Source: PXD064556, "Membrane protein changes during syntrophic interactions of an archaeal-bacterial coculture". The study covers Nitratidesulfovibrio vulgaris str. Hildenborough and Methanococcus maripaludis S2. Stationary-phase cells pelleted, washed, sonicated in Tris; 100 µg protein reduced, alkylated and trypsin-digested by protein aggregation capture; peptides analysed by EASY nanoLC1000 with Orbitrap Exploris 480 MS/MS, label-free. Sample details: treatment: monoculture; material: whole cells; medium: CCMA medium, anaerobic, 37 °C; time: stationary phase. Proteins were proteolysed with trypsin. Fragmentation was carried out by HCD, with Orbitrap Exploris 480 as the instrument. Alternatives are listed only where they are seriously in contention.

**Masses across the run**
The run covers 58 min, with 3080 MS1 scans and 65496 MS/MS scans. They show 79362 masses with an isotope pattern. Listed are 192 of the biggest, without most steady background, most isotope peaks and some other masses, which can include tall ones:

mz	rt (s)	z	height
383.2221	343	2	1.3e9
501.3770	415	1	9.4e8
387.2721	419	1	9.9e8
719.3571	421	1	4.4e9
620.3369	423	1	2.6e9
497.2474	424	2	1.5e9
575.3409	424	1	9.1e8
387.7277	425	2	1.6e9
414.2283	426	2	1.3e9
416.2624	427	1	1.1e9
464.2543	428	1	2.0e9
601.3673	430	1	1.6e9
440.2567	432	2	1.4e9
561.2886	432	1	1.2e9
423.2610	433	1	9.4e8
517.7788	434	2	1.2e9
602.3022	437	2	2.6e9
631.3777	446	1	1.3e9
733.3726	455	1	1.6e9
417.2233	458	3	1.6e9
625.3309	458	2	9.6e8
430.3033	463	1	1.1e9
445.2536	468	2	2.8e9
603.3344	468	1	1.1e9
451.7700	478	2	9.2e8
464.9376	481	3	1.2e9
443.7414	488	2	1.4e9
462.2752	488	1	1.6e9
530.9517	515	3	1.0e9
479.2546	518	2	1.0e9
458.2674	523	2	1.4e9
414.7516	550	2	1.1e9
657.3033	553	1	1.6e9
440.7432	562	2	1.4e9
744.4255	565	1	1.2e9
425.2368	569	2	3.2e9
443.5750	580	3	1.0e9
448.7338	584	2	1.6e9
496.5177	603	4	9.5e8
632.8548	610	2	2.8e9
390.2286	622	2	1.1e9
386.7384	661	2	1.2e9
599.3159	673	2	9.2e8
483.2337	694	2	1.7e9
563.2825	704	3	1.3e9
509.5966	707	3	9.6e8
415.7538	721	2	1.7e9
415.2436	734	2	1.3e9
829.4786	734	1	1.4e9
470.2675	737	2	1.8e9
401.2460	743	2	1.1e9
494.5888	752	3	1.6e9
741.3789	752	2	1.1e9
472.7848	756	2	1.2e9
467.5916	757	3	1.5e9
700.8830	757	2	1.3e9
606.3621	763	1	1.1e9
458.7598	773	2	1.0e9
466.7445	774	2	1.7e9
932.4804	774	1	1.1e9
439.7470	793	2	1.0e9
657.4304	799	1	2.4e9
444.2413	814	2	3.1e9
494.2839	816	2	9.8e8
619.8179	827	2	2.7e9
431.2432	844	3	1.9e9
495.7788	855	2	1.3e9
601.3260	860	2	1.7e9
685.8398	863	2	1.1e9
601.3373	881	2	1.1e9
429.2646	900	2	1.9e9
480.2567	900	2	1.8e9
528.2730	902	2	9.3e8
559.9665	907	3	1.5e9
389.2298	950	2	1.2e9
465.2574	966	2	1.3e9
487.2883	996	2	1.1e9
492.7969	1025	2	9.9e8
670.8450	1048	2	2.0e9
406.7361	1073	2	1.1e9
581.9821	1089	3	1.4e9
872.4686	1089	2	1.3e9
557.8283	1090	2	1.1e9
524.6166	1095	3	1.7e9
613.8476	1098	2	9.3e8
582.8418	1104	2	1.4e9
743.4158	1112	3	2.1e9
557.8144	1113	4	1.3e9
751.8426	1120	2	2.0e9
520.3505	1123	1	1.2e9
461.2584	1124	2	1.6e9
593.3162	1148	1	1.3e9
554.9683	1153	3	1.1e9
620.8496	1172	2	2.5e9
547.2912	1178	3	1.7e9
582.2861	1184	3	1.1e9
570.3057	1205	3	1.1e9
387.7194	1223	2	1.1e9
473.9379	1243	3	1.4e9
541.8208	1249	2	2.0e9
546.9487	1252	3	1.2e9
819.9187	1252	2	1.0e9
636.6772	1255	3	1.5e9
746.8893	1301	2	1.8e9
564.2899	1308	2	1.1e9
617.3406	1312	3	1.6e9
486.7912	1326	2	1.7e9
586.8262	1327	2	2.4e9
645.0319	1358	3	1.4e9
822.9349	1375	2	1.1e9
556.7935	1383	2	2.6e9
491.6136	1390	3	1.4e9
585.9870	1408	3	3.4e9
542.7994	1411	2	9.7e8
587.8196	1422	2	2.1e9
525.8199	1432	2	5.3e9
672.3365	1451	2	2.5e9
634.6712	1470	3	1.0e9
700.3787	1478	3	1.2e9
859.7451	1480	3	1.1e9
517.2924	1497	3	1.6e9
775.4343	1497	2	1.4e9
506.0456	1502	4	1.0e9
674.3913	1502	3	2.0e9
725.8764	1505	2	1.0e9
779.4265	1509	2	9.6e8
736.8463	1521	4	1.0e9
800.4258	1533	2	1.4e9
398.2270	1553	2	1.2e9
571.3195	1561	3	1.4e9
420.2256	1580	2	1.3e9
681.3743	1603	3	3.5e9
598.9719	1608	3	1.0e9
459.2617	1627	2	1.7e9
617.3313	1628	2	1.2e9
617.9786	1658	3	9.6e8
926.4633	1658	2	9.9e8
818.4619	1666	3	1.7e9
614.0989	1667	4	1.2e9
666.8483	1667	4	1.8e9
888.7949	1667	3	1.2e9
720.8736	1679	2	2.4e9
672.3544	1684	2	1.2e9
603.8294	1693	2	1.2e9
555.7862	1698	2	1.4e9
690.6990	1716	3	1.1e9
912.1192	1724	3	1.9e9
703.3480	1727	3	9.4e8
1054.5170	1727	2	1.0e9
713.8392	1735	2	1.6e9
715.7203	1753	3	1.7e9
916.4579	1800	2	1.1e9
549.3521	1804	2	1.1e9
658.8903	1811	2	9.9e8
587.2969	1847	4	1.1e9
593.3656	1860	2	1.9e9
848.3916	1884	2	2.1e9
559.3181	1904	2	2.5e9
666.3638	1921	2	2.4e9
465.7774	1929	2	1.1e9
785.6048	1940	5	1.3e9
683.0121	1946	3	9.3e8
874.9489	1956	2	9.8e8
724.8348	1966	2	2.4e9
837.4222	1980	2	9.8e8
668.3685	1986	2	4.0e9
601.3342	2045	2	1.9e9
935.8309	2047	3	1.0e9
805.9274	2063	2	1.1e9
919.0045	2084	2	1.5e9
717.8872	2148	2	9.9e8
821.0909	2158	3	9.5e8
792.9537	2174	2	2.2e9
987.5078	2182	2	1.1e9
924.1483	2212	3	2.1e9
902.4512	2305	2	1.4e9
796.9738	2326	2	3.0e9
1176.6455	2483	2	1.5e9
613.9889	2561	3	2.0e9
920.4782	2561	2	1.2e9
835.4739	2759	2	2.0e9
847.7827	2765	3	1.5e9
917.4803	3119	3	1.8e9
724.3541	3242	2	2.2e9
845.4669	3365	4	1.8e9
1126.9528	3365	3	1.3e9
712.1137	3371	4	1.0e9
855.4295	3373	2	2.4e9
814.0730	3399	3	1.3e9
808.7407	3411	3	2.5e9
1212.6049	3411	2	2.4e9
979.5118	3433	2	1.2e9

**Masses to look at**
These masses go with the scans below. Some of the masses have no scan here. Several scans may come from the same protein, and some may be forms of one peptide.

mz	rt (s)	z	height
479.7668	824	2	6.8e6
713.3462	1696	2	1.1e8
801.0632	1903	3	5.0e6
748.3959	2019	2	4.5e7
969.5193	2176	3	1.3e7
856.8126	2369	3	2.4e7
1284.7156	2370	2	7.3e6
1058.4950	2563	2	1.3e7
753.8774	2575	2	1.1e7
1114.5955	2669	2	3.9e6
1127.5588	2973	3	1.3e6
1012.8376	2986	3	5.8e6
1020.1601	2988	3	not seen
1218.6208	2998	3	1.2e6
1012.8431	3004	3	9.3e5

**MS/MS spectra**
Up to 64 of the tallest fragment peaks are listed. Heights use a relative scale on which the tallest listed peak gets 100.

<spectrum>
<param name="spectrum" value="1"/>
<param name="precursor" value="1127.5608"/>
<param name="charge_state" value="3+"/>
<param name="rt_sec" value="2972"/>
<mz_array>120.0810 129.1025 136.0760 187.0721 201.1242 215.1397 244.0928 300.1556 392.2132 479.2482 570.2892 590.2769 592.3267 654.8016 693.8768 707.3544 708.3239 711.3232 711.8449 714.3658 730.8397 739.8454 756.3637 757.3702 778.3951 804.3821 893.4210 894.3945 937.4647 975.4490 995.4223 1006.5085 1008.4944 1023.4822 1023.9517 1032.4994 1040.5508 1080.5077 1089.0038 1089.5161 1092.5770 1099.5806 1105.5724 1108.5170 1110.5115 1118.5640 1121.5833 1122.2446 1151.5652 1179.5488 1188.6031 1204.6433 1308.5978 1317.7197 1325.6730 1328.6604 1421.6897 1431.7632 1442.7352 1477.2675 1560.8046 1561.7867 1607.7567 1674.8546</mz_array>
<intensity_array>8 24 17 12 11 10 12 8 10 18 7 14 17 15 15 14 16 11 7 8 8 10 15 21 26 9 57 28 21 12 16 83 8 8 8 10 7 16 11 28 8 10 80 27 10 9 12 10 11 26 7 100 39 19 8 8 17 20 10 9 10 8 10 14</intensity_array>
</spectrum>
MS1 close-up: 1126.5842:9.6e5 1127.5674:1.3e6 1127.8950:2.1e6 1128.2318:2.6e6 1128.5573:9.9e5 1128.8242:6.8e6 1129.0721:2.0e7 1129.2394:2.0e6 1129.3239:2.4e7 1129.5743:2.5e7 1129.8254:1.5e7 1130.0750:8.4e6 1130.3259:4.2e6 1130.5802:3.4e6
Assigned peaks: {"392.2132": "y4", "479.2482": "y5 +S", "592.3267": "y6 +L", "707.3544": "y7 +D", "778.3951": "y8 +A", "893.4210": "y9 +D", "1006.5085": "y10 +L", "1105.5724": "y11 +V", "1204.6433": "y12 +V", "1317.7197": "y13 +I", "1431.7632": "y14 +N", "1560.8046": "y15 +E", "1674.8546": "y16 +N", "708.3239": "b6", "894.3945": "b8 +GE", "995.4223": "b9 +T", "1108.5170": "b10 +L", "1179.5488": "b11 +A", "590.2769": "b11^2", "1308.5978": "b12 +E", "654.8016": "b12^2", "1421.6897": "b13 +L", "739.8454": "b14^2 +G", "1607.7567": "b15 +E", "804.3821": "b15^2", "975.4490": "b18^2 +VNE", "1089.0038": "b20^2 +NI", "129.1025": "y1-H2O", "730.8397": "b14-H2O^2", "1023.4822": "b19-H2O^2", "1023.9517": "b19-NH3^2", "1080.5077": "b20-NH3^2", "1328.6604": "b25-H2O^2", "187.0721": "GE internal", "201.1242": "LS internal", "215.1397": "TL internal", "244.0928": "NE internal", "300.1556": "ELG internal", "136.0760": "imm Y"}
Hits: {"GMREAYGETLAELGEVNENIVVLDADLSGSTK": "possible", "GMREAYGETLAEIGEVNENIVVLDADLSGSTK": "possible"}
The I/L forms fit the peaks equally well.

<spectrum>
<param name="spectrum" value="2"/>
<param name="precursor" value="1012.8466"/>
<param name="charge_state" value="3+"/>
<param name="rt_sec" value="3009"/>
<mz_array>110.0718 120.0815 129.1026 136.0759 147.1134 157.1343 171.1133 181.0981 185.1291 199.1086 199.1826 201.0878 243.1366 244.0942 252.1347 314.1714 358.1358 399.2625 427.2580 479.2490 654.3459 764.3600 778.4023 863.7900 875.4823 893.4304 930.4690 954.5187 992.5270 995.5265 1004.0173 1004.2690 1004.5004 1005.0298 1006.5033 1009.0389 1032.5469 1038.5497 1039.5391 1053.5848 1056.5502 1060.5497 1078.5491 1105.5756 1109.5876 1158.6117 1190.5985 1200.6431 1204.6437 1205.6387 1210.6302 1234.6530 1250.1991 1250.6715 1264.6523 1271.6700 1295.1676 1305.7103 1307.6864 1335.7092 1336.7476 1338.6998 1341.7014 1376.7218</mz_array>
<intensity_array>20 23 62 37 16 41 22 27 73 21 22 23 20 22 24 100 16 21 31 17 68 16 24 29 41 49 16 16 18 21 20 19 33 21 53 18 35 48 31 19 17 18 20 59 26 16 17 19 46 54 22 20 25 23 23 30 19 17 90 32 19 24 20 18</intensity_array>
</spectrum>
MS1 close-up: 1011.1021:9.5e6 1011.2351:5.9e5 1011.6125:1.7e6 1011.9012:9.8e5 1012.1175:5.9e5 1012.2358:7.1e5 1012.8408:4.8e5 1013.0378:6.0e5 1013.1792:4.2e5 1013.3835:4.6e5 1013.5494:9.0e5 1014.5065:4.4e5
Assigned peaks: {"147.1134": "y1 +K", "479.2490": "y5", "778.4023": "y8 +ADL", "893.4304": "y9 +D", "1006.5033": "y10 +L", "1105.5756": "y11 +V", "1204.6437": "y12 +V", "201.0878": "b2 +EA", "764.3600": "b7", "129.1026": "y1-H2O", "136.0759": "imm Y", "1205.6387": "y12 13C"}
Hits: {"EAYGETLAELGEVNENIVVLDADLSGSTK": "possible", "EAYGETLAEIGEVNENIVVLDADLSGSTK": "possible"}
The I/L forms fit the peaks equally well.

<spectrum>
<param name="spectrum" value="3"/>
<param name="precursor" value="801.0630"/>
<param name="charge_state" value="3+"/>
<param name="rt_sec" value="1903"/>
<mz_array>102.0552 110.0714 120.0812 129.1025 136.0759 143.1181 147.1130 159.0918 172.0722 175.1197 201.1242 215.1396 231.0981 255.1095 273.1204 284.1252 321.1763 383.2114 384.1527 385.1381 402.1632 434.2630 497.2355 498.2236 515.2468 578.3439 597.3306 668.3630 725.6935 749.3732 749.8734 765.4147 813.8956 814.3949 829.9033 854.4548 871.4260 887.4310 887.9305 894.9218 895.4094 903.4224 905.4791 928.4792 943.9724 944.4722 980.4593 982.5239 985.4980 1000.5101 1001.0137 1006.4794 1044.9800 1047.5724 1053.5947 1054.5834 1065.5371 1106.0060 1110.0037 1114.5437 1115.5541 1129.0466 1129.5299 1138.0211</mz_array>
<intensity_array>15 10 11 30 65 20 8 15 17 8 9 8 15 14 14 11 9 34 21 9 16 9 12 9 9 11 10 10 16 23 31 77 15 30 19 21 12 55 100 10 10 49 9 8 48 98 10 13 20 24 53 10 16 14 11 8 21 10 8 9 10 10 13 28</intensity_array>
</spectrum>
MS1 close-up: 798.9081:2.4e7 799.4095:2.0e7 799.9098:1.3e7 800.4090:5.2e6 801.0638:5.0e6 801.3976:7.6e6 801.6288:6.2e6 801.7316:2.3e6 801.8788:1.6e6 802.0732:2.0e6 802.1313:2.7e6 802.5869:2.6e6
Assigned peaks: {"175.1197": "y1 +R", "578.3439": "y5", "854.4548": "y7 +FE", "1053.5947": "y9 +AK", "749.3732": "y13^2", "813.8956": "y14^2 +E", "887.4310": "y15^2 +F", "943.9724": "y16^2 +I", "1000.5101": "y17^2 +I", "1115.5541": "y19^2 +TE", "172.0722": "b2 +GN", "273.1204": "b3 +T", "402.1632": "b4 +E", "515.2468": "b5 +I", "255.1095": "b3-H2O", "384.1527": "b4-H2O", "385.1381": "b4-NH3", "497.2355": "b5-H2O", "498.2236": "b5-NH3", "903.4224": "b16-H2O^2", "102.0552": "imm E", "120.0812": "imm F", "749.8734": "y13^2 13C", "814.3949": "y14^2 13C", "887.9305": "y15^2 13C", "944.4722": "y16^2 13C", "1001.0137": "y17^2 13C"}
Hits: {"GNTEIIFEGEEEAKFEFGKAR": "confident"}
Probably mixed in: WAEAMREISGRLEEM(ox)PGEEGYPAYLSSK [z=4] - y1 147.1130, y3 321.1763, y4 434.2630, y5 597.3306, y6 668.3630, y7 765.4147, y8 928.4792, y9 985.4980, y10 1114.5437

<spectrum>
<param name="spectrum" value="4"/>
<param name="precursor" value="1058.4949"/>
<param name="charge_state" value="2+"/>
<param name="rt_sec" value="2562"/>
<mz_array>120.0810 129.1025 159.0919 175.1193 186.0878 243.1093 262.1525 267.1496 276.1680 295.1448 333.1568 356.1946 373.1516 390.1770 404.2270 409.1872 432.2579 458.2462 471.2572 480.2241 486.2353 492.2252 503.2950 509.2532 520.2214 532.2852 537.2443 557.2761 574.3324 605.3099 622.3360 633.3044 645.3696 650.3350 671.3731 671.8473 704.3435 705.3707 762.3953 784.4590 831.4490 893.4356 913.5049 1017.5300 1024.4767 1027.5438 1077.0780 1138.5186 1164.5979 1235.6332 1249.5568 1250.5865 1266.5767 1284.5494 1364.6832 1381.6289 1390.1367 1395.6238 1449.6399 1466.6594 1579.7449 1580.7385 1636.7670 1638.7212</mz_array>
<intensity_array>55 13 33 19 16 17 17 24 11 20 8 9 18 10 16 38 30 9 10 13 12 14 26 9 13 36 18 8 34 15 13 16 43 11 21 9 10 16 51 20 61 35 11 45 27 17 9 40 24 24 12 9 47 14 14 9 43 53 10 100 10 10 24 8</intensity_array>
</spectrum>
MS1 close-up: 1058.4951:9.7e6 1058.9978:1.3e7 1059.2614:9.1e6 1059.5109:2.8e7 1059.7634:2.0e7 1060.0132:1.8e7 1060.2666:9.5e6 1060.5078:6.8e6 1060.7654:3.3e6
Assigned peaks: {"175.1193": "y1 +R", "262.1525": "y2 +S", "432.2579": "y4 +GL", "503.2950": "y5 +A", "574.3324": "y6 +A", "705.3707": "y7 +M", "762.3953": "y8 +G", "893.4356": "y9 +M", "1024.4767": "y10 +M", "1138.5186": "y11 +N", "1266.5767": "y12 +Q", "1395.6238": "y13 +E", "1466.6594": "y14 +A", "1579.7449": "y15 +I", "1636.7670": "y16 +G", "295.1448": "b2 +FF", "409.1872": "b3 +N", "480.2241": "b4 +A", "537.2443": "b5 +G", "650.3350": "b6 +I", "1249.5568": "y12-NH3", "1449.6399": "y14-NH3", "520.2214": "b5-NH3", "633.3044": "b6-NH3", "704.3435": "b7-NH3", "267.1496": "a2", "509.2532": "a5", "622.3360": "a6", "186.0878": "NA internal", "243.1093": "QN internal", "333.1568": "FNA internal", "356.1946": "NAGI internal", "390.1770": "FNAG internal", "120.0810": "imm F", "1580.7385": "y15 13C"}
Hits: {"FFNAGIAEQNMMGMAAGLSR": "confident"}

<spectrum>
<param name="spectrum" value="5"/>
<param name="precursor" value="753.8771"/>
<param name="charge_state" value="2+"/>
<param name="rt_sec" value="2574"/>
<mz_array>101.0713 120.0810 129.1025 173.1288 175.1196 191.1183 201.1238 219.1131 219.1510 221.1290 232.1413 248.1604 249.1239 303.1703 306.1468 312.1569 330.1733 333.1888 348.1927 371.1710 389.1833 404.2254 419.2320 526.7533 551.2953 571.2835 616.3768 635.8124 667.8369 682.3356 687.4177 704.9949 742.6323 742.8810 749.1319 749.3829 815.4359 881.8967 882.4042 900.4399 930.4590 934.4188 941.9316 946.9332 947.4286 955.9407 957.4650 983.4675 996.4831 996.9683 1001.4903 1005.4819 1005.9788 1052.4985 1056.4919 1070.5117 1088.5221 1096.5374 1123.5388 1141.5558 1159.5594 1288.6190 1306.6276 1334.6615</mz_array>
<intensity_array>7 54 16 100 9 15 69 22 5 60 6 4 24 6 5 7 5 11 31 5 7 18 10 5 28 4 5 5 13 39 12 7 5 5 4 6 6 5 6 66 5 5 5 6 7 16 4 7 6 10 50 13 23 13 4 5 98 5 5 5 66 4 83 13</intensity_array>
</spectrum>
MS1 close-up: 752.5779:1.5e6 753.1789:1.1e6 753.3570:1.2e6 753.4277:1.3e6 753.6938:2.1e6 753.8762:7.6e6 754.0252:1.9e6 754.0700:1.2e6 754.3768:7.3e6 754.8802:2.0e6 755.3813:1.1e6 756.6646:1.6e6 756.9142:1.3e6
Assigned peaks: {"175.1196": "y1 +R", "232.1413": "y2 +G", "333.1888": "y3 +T", "404.2254": "y4 +A", "551.2953": "y5 +F", "682.3356": "y6 +M", "900.4399": "y8 +FA", "1001.4903": "y9 +T", "1088.5221": "y10 +S", "1159.5594": "y11 +A", "1306.6276": "y12 +F", "201.1238": "b2 +TV", "348.1927": "b3 +F", "419.2320": "b4 +A", "1070.5117": "y10-H2O", "1141.5558": "y11-H2O", "571.2835": "y11-H2O^2", "1288.6190": "y12-H2O", "173.1288": "a2", "191.1183": "FA-CO internal", "219.1131": "FA internal", "221.1290": "TF-CO internal", "249.1239": "TF internal", "306.1468": "FAS internal", "120.0810": "imm F"}
Hits: {"TVFASTFAMFATGR": "confident"}

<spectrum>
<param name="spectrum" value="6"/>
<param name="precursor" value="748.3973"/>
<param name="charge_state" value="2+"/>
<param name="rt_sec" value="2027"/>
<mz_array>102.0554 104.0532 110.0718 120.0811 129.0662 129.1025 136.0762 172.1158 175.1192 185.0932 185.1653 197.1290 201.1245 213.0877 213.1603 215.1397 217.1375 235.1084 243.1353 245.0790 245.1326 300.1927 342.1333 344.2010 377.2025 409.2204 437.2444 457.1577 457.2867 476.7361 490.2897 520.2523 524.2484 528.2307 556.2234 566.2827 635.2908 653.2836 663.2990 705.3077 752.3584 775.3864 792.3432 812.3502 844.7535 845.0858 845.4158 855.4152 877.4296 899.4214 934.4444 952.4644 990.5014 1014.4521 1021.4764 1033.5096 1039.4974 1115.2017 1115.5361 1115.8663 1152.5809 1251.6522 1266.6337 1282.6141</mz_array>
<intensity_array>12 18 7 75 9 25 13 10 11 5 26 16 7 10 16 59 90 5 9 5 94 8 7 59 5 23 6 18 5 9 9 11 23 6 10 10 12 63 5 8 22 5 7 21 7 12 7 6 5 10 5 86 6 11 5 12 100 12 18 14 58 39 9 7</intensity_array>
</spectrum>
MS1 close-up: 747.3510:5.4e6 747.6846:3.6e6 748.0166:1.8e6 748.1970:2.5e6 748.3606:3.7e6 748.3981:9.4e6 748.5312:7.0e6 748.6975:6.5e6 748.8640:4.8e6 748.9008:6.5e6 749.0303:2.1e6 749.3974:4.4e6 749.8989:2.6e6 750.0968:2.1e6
Assigned peaks: {"377.2025": "y3 +ETK", "490.2897": "y4 +L", "855.4152": "y7 +SDY", "952.4644": "y8 +P", "476.7361": "y8^2", "1039.4974": "y9 +S", "520.2523": "y9^2", "1152.5809": "y10 +I", "1251.6522": "y11 +V", "245.1326": "b2 +MI", "344.2010": "b3 +V", "457.2867": "b4 +I", "129.1025": "y1-H2O", "217.1375": "a2", "185.0932": "SP internal", "185.1653": "IV-CO internal", "201.1245": "IS internal", "213.1603": "IV internal", "215.1397": "LE-CO internal", "243.1353": "LE internal", "300.1927": "VIS internal", "705.3077": "PSDYLE internal", "102.0554": "imm E", "104.0532": "imm M", "136.0762": "imm Y"}
Hits: {"MIVISPSDYLETK": "probable"}

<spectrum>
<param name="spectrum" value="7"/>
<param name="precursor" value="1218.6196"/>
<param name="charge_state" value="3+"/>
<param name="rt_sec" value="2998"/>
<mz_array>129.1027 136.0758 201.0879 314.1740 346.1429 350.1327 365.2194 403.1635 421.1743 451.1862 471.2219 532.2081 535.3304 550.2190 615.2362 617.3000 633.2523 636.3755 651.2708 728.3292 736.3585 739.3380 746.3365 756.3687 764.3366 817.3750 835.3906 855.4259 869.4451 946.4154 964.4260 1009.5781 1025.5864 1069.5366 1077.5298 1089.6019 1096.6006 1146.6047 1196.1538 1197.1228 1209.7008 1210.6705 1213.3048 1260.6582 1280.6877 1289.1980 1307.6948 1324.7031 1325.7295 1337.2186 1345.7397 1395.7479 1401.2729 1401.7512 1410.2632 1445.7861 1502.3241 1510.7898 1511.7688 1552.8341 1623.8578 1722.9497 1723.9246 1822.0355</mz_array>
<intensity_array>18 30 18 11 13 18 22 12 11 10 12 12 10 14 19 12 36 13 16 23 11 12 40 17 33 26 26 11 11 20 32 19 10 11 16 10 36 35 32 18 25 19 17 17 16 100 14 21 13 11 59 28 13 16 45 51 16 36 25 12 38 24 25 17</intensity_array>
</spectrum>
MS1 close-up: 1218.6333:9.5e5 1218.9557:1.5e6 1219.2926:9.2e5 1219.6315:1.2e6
Assigned peaks: {"365.2194": "y3 +FAK", "535.3304": "y5 +GI", "636.3755": "y6 +T", "1009.5781": "y10", "1096.6006": "y11 +S", "1209.7008": "y12 +L", "1324.7031": "y13 +D", "1395.7479": "y14 +A", "1510.7898": "y15 +D", "1623.8578": "y16 +L", "1722.9497": "y17 +V", "1822.0355": "y18 +V", "1089.6019": "y21^2 +ENI", "1146.6047": "y22^2 +N", "1196.1538": "y23^2 +V", "1260.6582": "y24^2 +E", "1289.1980": "y25^2 +G", "1345.7397": "y26^2 +L", "1410.2632": "y27^2 +E", "1445.7861": "y28^2 +A", "1502.3241": "y29^2 +L", "1552.8341": "y30^2 +T", "201.0879": "b2 +EA", "421.1743": "b4 +YG", "550.2190": "b5 +E", "651.2708": "b6 +T", "764.3366": "b7 +L", "835.3906": "b8 +A", "964.4260": "b9 +E", "1077.5298": "b10 +L", "129.1027": "y1-H2O", "1307.6948": "y13-NH3", "1280.6877": "y25-NH3^2", "1337.2186": "y26-NH3^2", "1401.7512": "y27-NH3^2", "346.1429": "b3-H2O", "403.1635": "b4-H2O", "532.2081": "b5-H2O", "633.2523": "b6-H2O", "746.3365": "b7-H2O", "817.3750": "b8-H2O", "946.4154": "b9-H2O", "736.3585": "a7", "314.1740": "LAE internal", "451.1862": "YGET internal", "471.2219": "NENI internal", "136.0758": "imm Y"}
Hits: {"EAYGETLAELGEVNENIVVLDADLSGSTKTGIFAK": "possible", "EAYGETLAEIGEVNENIVVLDADLSGSTKTGIFAK": "possible"}
The I/L forms fit the peaks equally well.

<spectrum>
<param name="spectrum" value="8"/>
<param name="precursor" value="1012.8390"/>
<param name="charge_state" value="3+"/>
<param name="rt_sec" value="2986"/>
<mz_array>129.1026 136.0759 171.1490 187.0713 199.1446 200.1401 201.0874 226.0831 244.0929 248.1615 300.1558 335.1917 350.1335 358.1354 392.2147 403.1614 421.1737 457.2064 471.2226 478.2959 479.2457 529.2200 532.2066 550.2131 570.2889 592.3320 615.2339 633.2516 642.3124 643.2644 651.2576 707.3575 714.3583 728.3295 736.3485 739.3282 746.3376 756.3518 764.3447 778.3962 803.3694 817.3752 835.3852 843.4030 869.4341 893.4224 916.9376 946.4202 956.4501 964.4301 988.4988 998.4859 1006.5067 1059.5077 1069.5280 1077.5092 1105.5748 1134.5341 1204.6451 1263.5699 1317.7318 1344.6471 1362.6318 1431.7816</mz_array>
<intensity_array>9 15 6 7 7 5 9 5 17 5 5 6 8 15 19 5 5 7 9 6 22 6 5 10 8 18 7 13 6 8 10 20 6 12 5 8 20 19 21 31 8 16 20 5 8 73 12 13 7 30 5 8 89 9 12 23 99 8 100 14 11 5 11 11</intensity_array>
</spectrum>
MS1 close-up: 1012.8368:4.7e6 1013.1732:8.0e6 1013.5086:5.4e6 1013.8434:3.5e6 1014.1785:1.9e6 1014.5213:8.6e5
Assigned peaks: {"248.1615": "y2 +TK", "335.1917": "y3 +S", "392.2147": "y4 +G", "479.2457": "y5 +S", "592.3320": "y6 +L", "707.3575": "y7 +D", "778.3962": "y8 +A", "893.4224": "y9 +D", "1006.5067": "y10 +L", "1105.5748": "y11 +V", "1204.6451": "y12 +V", "1317.7318": "y13 +I", "1431.7816": "y14 +N", "201.0874": "b2 +EA", "421.1737": "b4 +YG", "550.2131": "b5 +E", "651.2576": "b6 +T", "764.3447": "b7 +L", "835.3852": "b8 +A", "964.4301": "b9 +E", "1077.5092": "b10 +L", "1134.5341": "b11 +G", "1263.5699": "b12 +E", "1362.6318": "b13 +V", "129.1026": "y1-H2O", "988.4988": "y10-H2O", "403.1614": "b4-H2O", "532.2066": "b5-H2O", "633.2516": "b6-H2O", "746.3376": "b7-H2O", "817.3752": "b8-H2O", "946.4202": "b9-H2O", "1059.5077": "b10-H2O", "1344.6471": "b13-H2O", "736.3485": "a7", "171.1490": "VV-CO internal", "187.0713": "GE internal", "199.1446": "VV internal", "226.0831": "NE-H2O internal", "244.0929": "NE internal", "300.1558": "ELG internal", "350.1335": "YGE internal", "358.1354": "NEN internal", "457.2064": "VNEN internal", "471.2226": "NENI internal", "136.0759": "imm Y"}
Hits: {"EAYGETLAELGEVNENIVVLDADLSGSTK": "possible", "EAYGETLAEIGEVNENIVVLDADLSGSTK": "possible"}
The I/L forms fit the peaks equally well.

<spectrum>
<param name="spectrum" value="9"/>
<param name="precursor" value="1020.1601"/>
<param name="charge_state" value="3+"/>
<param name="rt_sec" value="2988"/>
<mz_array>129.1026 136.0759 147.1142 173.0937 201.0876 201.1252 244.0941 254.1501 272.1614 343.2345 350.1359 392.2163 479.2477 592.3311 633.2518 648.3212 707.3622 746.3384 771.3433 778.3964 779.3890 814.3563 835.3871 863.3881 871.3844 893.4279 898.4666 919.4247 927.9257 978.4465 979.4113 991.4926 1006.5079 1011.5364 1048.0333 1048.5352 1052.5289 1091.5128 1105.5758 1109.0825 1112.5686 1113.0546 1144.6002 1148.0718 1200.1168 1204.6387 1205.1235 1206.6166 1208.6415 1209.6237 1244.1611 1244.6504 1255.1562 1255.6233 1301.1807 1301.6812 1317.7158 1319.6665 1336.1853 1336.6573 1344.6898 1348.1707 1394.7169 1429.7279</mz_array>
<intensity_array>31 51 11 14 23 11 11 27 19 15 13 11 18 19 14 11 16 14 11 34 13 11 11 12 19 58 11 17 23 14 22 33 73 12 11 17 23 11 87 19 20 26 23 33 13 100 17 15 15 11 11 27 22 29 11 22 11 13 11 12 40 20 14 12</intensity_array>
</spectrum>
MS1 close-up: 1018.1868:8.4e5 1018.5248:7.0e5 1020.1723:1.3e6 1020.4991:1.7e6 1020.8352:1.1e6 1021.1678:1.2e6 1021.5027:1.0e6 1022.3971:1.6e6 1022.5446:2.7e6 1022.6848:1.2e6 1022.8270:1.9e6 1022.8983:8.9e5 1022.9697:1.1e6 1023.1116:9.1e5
Assigned peaks: {"147.1142": "y1 +K", "392.2163": "y4 +GST", "479.2477": "y5 +S", "592.3311": "y6 +L", "707.3622": "y7 +D", "778.3964": "y8 +A", "893.4279": "y9 +D", "1006.5079": "y10 +L", "1105.5758": "y11 +V", "1204.6387": "y12 +V", "1317.7158": "y13 +I", "898.4666": "y17^2", "991.4926": "y19^2 +GE", "1048.0333": "y20^2 +L", "1112.5686": "y21^2 +E", "1148.0718": "y22^2 +A", "1255.1562": "y24^2 +TL", "1319.6665": "y25^2 +E", "1348.1707": "y26^2 +G", "1429.7279": "y27^2 +Y", "201.0876": "b2 +EA", "835.3871": "b8", "129.1026": "y1-H2O", "633.2518": "b6-H2O", "746.3384": "b7-H2O", "173.0937": "a2", "201.1252": "LS internal", "350.1359": "YGE internal", "136.0759": "imm Y", "1048.5352": "y20^2 13C"}
Hits: {"EAYGETLAELGEVNENIVVLDADLSGSTK plus a sodium ion in place of a proton (+21.982 Da), site not determined": "possible", "EAYGETLAEIGEVNENIVVLDADLSGSTK with a sodium ion in place of a proton (+21.982 Da); the site is not settled": "possible"}
The I/L forms fit the peaks equally well.

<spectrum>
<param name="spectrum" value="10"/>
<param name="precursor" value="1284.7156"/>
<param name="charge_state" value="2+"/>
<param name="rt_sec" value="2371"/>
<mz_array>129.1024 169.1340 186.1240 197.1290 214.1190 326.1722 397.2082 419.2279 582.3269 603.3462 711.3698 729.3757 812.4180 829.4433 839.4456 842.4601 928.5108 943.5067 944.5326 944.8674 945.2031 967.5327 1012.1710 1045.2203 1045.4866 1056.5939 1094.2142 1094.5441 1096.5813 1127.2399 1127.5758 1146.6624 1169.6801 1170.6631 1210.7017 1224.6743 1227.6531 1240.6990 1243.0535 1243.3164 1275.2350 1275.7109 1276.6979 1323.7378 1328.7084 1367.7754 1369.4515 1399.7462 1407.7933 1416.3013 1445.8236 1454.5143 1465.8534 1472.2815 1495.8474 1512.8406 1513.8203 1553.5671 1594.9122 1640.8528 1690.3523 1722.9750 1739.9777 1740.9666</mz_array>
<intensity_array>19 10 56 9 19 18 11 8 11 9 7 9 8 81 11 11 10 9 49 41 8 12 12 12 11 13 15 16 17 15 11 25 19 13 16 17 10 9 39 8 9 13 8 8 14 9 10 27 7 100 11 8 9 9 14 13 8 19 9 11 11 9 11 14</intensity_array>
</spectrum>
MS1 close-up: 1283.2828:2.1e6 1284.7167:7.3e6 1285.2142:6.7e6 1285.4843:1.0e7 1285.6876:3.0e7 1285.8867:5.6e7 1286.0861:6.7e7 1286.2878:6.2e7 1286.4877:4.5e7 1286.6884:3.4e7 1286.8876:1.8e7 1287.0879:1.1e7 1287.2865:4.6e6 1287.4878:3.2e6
Assigned peaks: {"419.2279": "y4", "603.3462": "y6 +AL", "829.4433": "y8 +PE", "928.5108": "y9 +V", "1227.6531": "y12 +GEL", "1328.7084": "y13 +T", "1399.7462": "y14 +A", "1512.8406": "y15 +I", "729.3757": "b7", "842.4601": "b8 +I", "943.5067": "b9 +T", "1056.5939": "b10 +L", "1169.6801": "b11 +I", "1240.6990": "b12 +A", "1739.9777": "b17", "129.1024": "y1-H2O", "812.4180": "y8-NH3", "711.3698": "b7-H2O", "1323.7378": "b13-H2O", "1722.9750": "b17-NH3", "1275.7109": "prec-H2O^2", "326.1722": "VPE internal", "397.2082": "VPEA internal", "1740.9666": "b17 13C"}
Hits: {"VLKDGTDITLIATGELVPEALNASK": "probable"}

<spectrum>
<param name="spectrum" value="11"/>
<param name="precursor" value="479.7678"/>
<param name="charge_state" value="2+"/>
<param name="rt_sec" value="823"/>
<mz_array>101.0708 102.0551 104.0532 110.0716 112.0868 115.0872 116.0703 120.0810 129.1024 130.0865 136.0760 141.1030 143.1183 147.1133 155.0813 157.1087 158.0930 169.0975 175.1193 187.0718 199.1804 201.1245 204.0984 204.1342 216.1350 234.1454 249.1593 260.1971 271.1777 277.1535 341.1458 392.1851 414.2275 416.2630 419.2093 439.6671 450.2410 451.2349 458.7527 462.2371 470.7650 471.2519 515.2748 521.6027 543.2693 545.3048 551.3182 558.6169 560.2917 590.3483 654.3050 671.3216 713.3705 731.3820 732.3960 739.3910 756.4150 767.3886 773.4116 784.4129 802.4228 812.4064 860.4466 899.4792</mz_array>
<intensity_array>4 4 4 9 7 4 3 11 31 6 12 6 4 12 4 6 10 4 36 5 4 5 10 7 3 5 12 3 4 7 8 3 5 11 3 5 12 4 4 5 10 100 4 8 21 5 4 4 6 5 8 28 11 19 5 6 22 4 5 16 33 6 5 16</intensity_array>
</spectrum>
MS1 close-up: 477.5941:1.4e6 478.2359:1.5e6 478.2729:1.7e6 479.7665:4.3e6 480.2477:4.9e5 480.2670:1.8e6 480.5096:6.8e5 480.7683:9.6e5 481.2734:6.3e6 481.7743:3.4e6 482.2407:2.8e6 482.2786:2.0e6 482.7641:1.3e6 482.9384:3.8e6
Assigned peaks: {"175.1193": "y1 +R", "416.2630": "y3 +QI", "545.3048": "y4 +E", "731.3820": "y5 +W", "802.4228": "y6 +A", "414.2275": "b3 +RAW", "543.2693": "b4 +E", "671.3216": "b5 +Q", "784.4129": "b6 +I", "157.1087": "y1-H2O", "158.0930": "y1-NH3", "271.1777": "y2-NH3", "713.3705": "y5-H2O", "654.3050": "b5-NH3", "767.3886": "b6-NH3", "515.2748": "a4", "756.4150": "a6", "470.7650": "prec-H2O^2", "471.2519": "prec-NH3^2", "101.0708": "imm Q", "102.0551": "imm E", "112.0868": "imm R-NH3"}
Hits: {"RAWEQIR": "confident"}

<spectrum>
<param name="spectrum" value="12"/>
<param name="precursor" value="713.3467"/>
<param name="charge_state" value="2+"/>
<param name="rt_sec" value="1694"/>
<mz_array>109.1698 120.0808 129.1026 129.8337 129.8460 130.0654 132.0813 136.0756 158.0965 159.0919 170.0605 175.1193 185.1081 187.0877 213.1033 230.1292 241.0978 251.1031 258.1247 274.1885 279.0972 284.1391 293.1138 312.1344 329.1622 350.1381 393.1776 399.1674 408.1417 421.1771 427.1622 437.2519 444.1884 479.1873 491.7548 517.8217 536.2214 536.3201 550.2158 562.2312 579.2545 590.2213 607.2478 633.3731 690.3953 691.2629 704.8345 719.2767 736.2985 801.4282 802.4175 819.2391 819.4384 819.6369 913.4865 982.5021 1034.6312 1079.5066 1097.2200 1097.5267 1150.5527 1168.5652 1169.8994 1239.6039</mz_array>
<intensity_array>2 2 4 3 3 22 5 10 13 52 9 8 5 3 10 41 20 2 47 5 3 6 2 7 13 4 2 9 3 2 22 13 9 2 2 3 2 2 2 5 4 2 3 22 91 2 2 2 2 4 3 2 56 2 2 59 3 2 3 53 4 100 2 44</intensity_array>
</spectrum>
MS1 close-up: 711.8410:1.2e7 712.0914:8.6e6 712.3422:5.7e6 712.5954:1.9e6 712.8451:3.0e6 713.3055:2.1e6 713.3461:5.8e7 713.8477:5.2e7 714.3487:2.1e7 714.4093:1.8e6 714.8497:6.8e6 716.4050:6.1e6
Assigned peaks: {"175.1193": "y1 +R", "274.1885": "y2 +V", "437.2519": "y3 +Y", "536.3201": "y4 +V", "633.3731": "y5 +P", "690.3953": "y6 +G", "819.4384": "y7 +E", "982.5021": "y8 +Y", "491.7548": "y8^2", "1097.5267": "y9 +D", "1168.5652": "y10 +A", "1239.6039": "y11 +A", "258.1247": "b2 +WA", "329.1622": "b3 +A", "444.1884": "b4 +D", "607.2478": "b5 +Y", "736.2985": "b6 +E", "801.4282": "y7-H2O", "802.4175": "y7-NH3", "1150.5527": "y10-H2O", "230.1292": "a2", "579.2545": "a5", "704.8345": "prec-NH3^2", "251.1031": "DY-CO internal", "279.0972": "DY internal", "293.1138": "YE internal", "350.1381": "ADY internal", "408.1417": "DYE internal", "136.0756": "imm Y", "159.0919": "imm W"}
Hits: {"WAADYEGPVYVR": "confident"}

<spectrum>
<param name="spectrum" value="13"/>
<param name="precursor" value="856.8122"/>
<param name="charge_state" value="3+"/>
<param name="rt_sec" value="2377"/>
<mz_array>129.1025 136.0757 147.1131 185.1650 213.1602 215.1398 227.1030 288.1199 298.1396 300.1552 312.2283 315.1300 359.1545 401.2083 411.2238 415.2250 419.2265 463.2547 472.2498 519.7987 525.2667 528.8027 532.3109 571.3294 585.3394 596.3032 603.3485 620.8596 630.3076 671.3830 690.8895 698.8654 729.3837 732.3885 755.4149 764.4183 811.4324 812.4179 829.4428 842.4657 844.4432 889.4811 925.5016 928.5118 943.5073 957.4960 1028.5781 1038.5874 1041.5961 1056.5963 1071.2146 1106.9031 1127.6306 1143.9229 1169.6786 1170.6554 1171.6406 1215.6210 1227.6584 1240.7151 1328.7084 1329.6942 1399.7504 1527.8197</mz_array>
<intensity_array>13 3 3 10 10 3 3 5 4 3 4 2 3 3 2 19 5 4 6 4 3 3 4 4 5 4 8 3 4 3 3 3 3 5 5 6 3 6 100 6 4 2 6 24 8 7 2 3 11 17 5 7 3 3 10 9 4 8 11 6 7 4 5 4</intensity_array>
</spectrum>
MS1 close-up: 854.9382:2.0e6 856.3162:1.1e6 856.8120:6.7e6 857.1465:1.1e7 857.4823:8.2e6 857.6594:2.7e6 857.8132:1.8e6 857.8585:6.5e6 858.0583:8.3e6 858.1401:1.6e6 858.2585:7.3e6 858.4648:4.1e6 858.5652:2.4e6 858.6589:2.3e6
The same neutral mass as scan 10, at another charge and at about the same time. The peaks in common include scan 10's b12, y4, y6, y8, y9, y12, y13 and y14.
Assigned peaks: {"147.1131": "y1 +K", "419.2265": "y4 +NAS", "532.3109": "y5 +L", "603.3485": "y6 +A", "732.3885": "y7 +E", "829.4428": "y8 +P", "415.2250": "y8^2", "928.5118": "y9 +V", "1041.5961": "y10 +L", "1227.6584": "y12 +GE", "1328.7084": "y13 +T", "1399.7504": "y14 +A", "213.1602": "b2 +VL", "729.3837": "b7", "842.4657": "b8 +I", "943.5073": "b9 +T", "1056.5963": "b10 +L", "528.8027": "b10^2", "1169.6786": "b11 +I", "585.3394": "b11^2", "1240.7151": "b12 +A", "620.8596": "b12^2", "671.3830": "b13^2 +T", "1527.8197": "b15 +GE", "764.4183": "b15^2", "129.1025": "y1-H2O", "811.4324": "y8-H2O", "812.4179": "y8-NH3", "925.5016": "b9-H2O", "463.2547": "b9-H2O^2", "1038.5874": "b10-H2O", "519.7987": "b10-H2O^2", "690.8895": "b14-H2O^2", "755.4149": "b15-H2O^2", "185.1650": "a2", "215.1398": "IT internal", "227.1030": "PE internal", "288.1199": "TGE internal", "298.1396": "PEA internal", "300.1552": "GEL internal", "359.1545": "ATGE internal", "411.2238": "PEAL internal", "525.2667": "PEALN internal", "596.3032": "PEALNA internal"}
Hits: {"VLKDGTDITLIATGELVPEALNASK": "confident"}

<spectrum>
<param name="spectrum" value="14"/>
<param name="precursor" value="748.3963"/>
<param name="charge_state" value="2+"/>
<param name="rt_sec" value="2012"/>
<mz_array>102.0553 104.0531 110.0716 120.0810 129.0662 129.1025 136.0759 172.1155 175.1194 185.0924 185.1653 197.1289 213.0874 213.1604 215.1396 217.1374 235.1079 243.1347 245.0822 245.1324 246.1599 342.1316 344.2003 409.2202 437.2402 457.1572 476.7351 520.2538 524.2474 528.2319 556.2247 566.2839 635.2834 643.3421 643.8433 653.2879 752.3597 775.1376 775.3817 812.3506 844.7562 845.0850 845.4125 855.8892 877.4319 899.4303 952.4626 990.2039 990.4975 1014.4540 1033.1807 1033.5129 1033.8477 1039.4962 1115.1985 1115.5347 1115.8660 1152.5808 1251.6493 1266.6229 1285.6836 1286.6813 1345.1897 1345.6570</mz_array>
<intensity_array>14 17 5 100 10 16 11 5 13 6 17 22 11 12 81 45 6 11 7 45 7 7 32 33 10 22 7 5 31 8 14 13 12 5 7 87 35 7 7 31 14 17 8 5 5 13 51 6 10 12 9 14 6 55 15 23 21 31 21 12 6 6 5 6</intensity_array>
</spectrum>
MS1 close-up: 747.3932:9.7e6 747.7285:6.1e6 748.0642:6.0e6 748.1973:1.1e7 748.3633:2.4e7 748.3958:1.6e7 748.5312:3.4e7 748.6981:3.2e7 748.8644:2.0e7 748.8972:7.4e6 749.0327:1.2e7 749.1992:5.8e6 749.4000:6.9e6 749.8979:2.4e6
The same precursor as scan 6 and at about the same time. The peaks in common include that scan's b2, b3, y8, y8^2, y9, y9^2, y10 and y11.
Assigned peaks: {"952.4626": "y8", "476.7351": "y8^2", "1039.4962": "y9 +S", "520.2538": "y9^2", "1152.5808": "y10 +I", "1251.6493": "y11 +V", "245.1324": "b2 +MI", "344.2003": "b3 +V", "129.1025": "y1-H2O", "217.1374": "a2", "102.0553": "imm E", "104.0531": "imm M", "136.0759": "imm Y"}
Hits: {"MIVISPSDYLETK": "probable"}

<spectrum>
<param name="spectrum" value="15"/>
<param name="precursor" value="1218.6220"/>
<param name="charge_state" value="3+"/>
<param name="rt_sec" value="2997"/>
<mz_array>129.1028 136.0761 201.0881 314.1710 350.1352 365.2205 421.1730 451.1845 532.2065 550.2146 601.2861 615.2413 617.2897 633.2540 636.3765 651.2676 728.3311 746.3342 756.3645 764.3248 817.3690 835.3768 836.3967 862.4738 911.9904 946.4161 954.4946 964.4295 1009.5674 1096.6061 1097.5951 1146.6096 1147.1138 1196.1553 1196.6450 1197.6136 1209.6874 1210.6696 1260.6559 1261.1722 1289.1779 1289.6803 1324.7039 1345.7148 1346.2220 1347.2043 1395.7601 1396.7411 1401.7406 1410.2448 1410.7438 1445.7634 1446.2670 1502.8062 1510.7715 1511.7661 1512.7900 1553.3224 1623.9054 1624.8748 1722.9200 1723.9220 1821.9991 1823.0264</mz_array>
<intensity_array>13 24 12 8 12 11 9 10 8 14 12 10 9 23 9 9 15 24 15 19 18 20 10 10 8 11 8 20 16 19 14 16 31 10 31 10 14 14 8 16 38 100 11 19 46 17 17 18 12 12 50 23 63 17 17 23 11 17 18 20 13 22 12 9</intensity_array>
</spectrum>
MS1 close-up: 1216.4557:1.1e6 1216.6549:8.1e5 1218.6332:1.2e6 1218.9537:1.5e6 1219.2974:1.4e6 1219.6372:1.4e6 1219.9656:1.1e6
Assigned peaks: {"365.2205": "y3 +FAK", "636.3765": "y6 +TGI", "1009.5674": "y10", "1096.6061": "y11 +S", "1209.6874": "y12 +L", "1324.7039": "y13 +D", "1395.7601": "y14 +A", "1510.7715": "y15 +D", "1722.9200": "y17 +VL", "1821.9991": "y18 +V", "1146.6096": "y22^2", "1196.1553": "y23^2 +V", "1260.6559": "y24^2 +E", "1289.1779": "y25^2 +G", "1345.7148": "y26^2 +L", "1410.2448": "y27^2 +E", "1445.7634": "y28^2 +A", "201.0881": "b2 +EA", "421.1730": "b4 +YG", "550.2146": "b5 +E", "651.2676": "b6 +T", "835.3768": "b8 +LA", "964.4295": "b9 +E", "129.1028": "y1-H2O", "1401.7406": "y27-NH3^2", "532.2065": "b5-H2O", "633.2540": "b6-H2O", "746.3342": "b7-H2O", "817.3690": "b8-H2O", "946.4161": "b9-H2O", "314.1710": "LAE internal", "350.1352": "YGE internal", "451.1845": "YGET internal", "136.0761": "imm Y", "1147.1138": "y22^2 13C", "1289.6803": "y25^2 13C", "1346.2220": "y26^2 13C", "1446.2670": "y28^2 13C", "1511.7661": "y15 13C", "1723.9220": "y17 13C"}
Hits: {"EAYGETLAELGEVNENIVVLDADLSGSTKTGIFAK": "possible", "EAYGETLAEIGEVNENIVVLDADLSGSTKTGIFAK": "possible"}
The I/L forms fit the peaks equally well.

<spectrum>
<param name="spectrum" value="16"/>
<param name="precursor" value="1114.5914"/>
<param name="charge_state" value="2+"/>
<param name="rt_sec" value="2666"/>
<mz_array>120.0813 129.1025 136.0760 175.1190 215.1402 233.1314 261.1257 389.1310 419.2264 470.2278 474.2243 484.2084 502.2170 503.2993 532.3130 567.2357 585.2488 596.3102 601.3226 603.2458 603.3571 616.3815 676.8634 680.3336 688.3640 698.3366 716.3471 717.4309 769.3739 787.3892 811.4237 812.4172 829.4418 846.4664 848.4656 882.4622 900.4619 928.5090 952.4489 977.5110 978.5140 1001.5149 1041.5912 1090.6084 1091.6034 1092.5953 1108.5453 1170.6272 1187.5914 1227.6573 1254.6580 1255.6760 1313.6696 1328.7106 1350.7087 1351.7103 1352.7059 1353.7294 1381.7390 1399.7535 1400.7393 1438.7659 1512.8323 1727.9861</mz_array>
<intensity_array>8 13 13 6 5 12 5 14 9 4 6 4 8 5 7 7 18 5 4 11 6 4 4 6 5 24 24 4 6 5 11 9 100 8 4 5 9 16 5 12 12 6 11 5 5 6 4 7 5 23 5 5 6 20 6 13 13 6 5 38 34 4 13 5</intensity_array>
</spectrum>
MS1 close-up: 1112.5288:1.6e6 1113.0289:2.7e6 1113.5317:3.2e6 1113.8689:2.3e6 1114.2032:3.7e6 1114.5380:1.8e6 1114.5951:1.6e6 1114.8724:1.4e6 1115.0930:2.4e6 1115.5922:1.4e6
Compared with scan 13, the neutral mass is about 340.25 Da lighter. The peaks in common include scan 13's y4, y5, y6, y9, y10, y12 and y13. Moved by the same mass: scan 13's b7 to 389.1310 (b4 here), b8 to 502.2170 (b5 here), b10 to 716.3471 (b7 here), b11 to 829.4418 (b8 here), b12 to 900.4619 (b9 here).
Assigned peaks: {"419.2264": "y4", "532.3130": "y5 +L", "603.3571": "y6 +A", "928.5090": "y9 +VPE", "1041.5912": "y10 +L", "1170.6272": "y11 +E", "1227.6573": "y12 +G", "1328.7106": "y13 +T", "1512.8323": "y15 +IA", "389.1310": "b4", "502.2170": "b5 +I", "716.3471": "b7 +TL", "829.4418": "b8 +I", "900.4619": "b9 +A", "1001.5149": "b10 +T", "1187.5914": "b12 +GE", "1399.7535": "b14 +LV", "129.1025": "y1-H2O", "812.4172": "y8-NH3", "484.2084": "b5-H2O", "585.2488": "b6-H2O", "698.3366": "b7-H2O", "811.4237": "b8-H2O", "882.4622": "b9-H2O", "1381.7390": "b14-H2O", "474.2243": "a5", "215.1402": "IT internal", "596.3102": "PEALNA internal"}
Hits: {"DGTDITLIATGELVPEALNASK": "confident"}
Probably mixed in: M(ox)IKDERWEGVYSFEDSPYLMETLTNLR [z=3] - y1 175.1190, b2 261.1257, y4 503.2993, y5 616.3815, y6 717.4309, y7 846.4664, y8 977.5110, y11 1350.7087

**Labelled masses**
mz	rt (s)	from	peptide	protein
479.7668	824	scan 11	RAWEQIR	Transketoloase, C terminal half (Q6LY78)
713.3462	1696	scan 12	WAADYEGPVYVR	Transketoloase, C terminal half (Q6LY78)
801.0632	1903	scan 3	GNTEIIFEGEEEAKFEFGKAR	Transketoloase, C terminal half (Q6LY78)
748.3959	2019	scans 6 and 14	MIVISPSDYLETK	Transketoloase, C terminal half (Q6LY78)
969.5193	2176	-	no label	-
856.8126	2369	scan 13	VLKDGTDITLIATGELVPEALNASK	Transketoloase, C terminal half (Q6LY78)
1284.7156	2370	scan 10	VLKDGTDITLIATGELVPEALNASK	Transketoloase, C terminal half (Q6LY78)
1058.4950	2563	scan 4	FFNAGIAEQNMMGMAAGLSR	Transketoloase, C terminal half (Q6LY78)
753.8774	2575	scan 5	TVFASTFAMFATGR	Transketoloase, C terminal half (Q6LY78)
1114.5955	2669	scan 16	DGTDITLIATGELVPEALNASK	Transketoloase, C terminal half (Q6LY78)
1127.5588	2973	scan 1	GMREAYGETLAELGEVNENIVVLDADLSGSTK (I or L uncertain)	Transketoloase, C terminal half (Q6LY78)
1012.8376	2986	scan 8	EAYGETLAELGEVNENIVVLDADLSGSTK (I or L uncertain)	Transketoloase, C terminal half (Q6LY78)
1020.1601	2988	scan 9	EAYGETLAELGEVNENIVVLDADLSGSTK with a sodium ion in place of a proton (+21.982 Da) (unlocalised) (I or L uncertain)	Transketoloase, C terminal half (Q6LY78)
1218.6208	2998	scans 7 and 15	EAYGETLAELGEVNENIVVLDADLSGSTKTGIFAK (I or L uncertain)	Transketoloase, C terminal half (Q6LY78)
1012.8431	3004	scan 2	EAYGETLAELGEVNENIVVLDADLSGSTK (I or L uncertain)	Transketoloase, C terminal half (Q6LY78)

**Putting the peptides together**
- Scans 1, 2, 3, 4, 5, 6, 7, 8, 9, 10, 11, 12, 13, 14, 15 and 16: 11 peptides of Transketoloase, C terminal half (MMP1113, Q6LY78). These scans cover residues 7-44, 50-69, 73-92, 135-147, 152-163 and 167-212 of its 312 residues.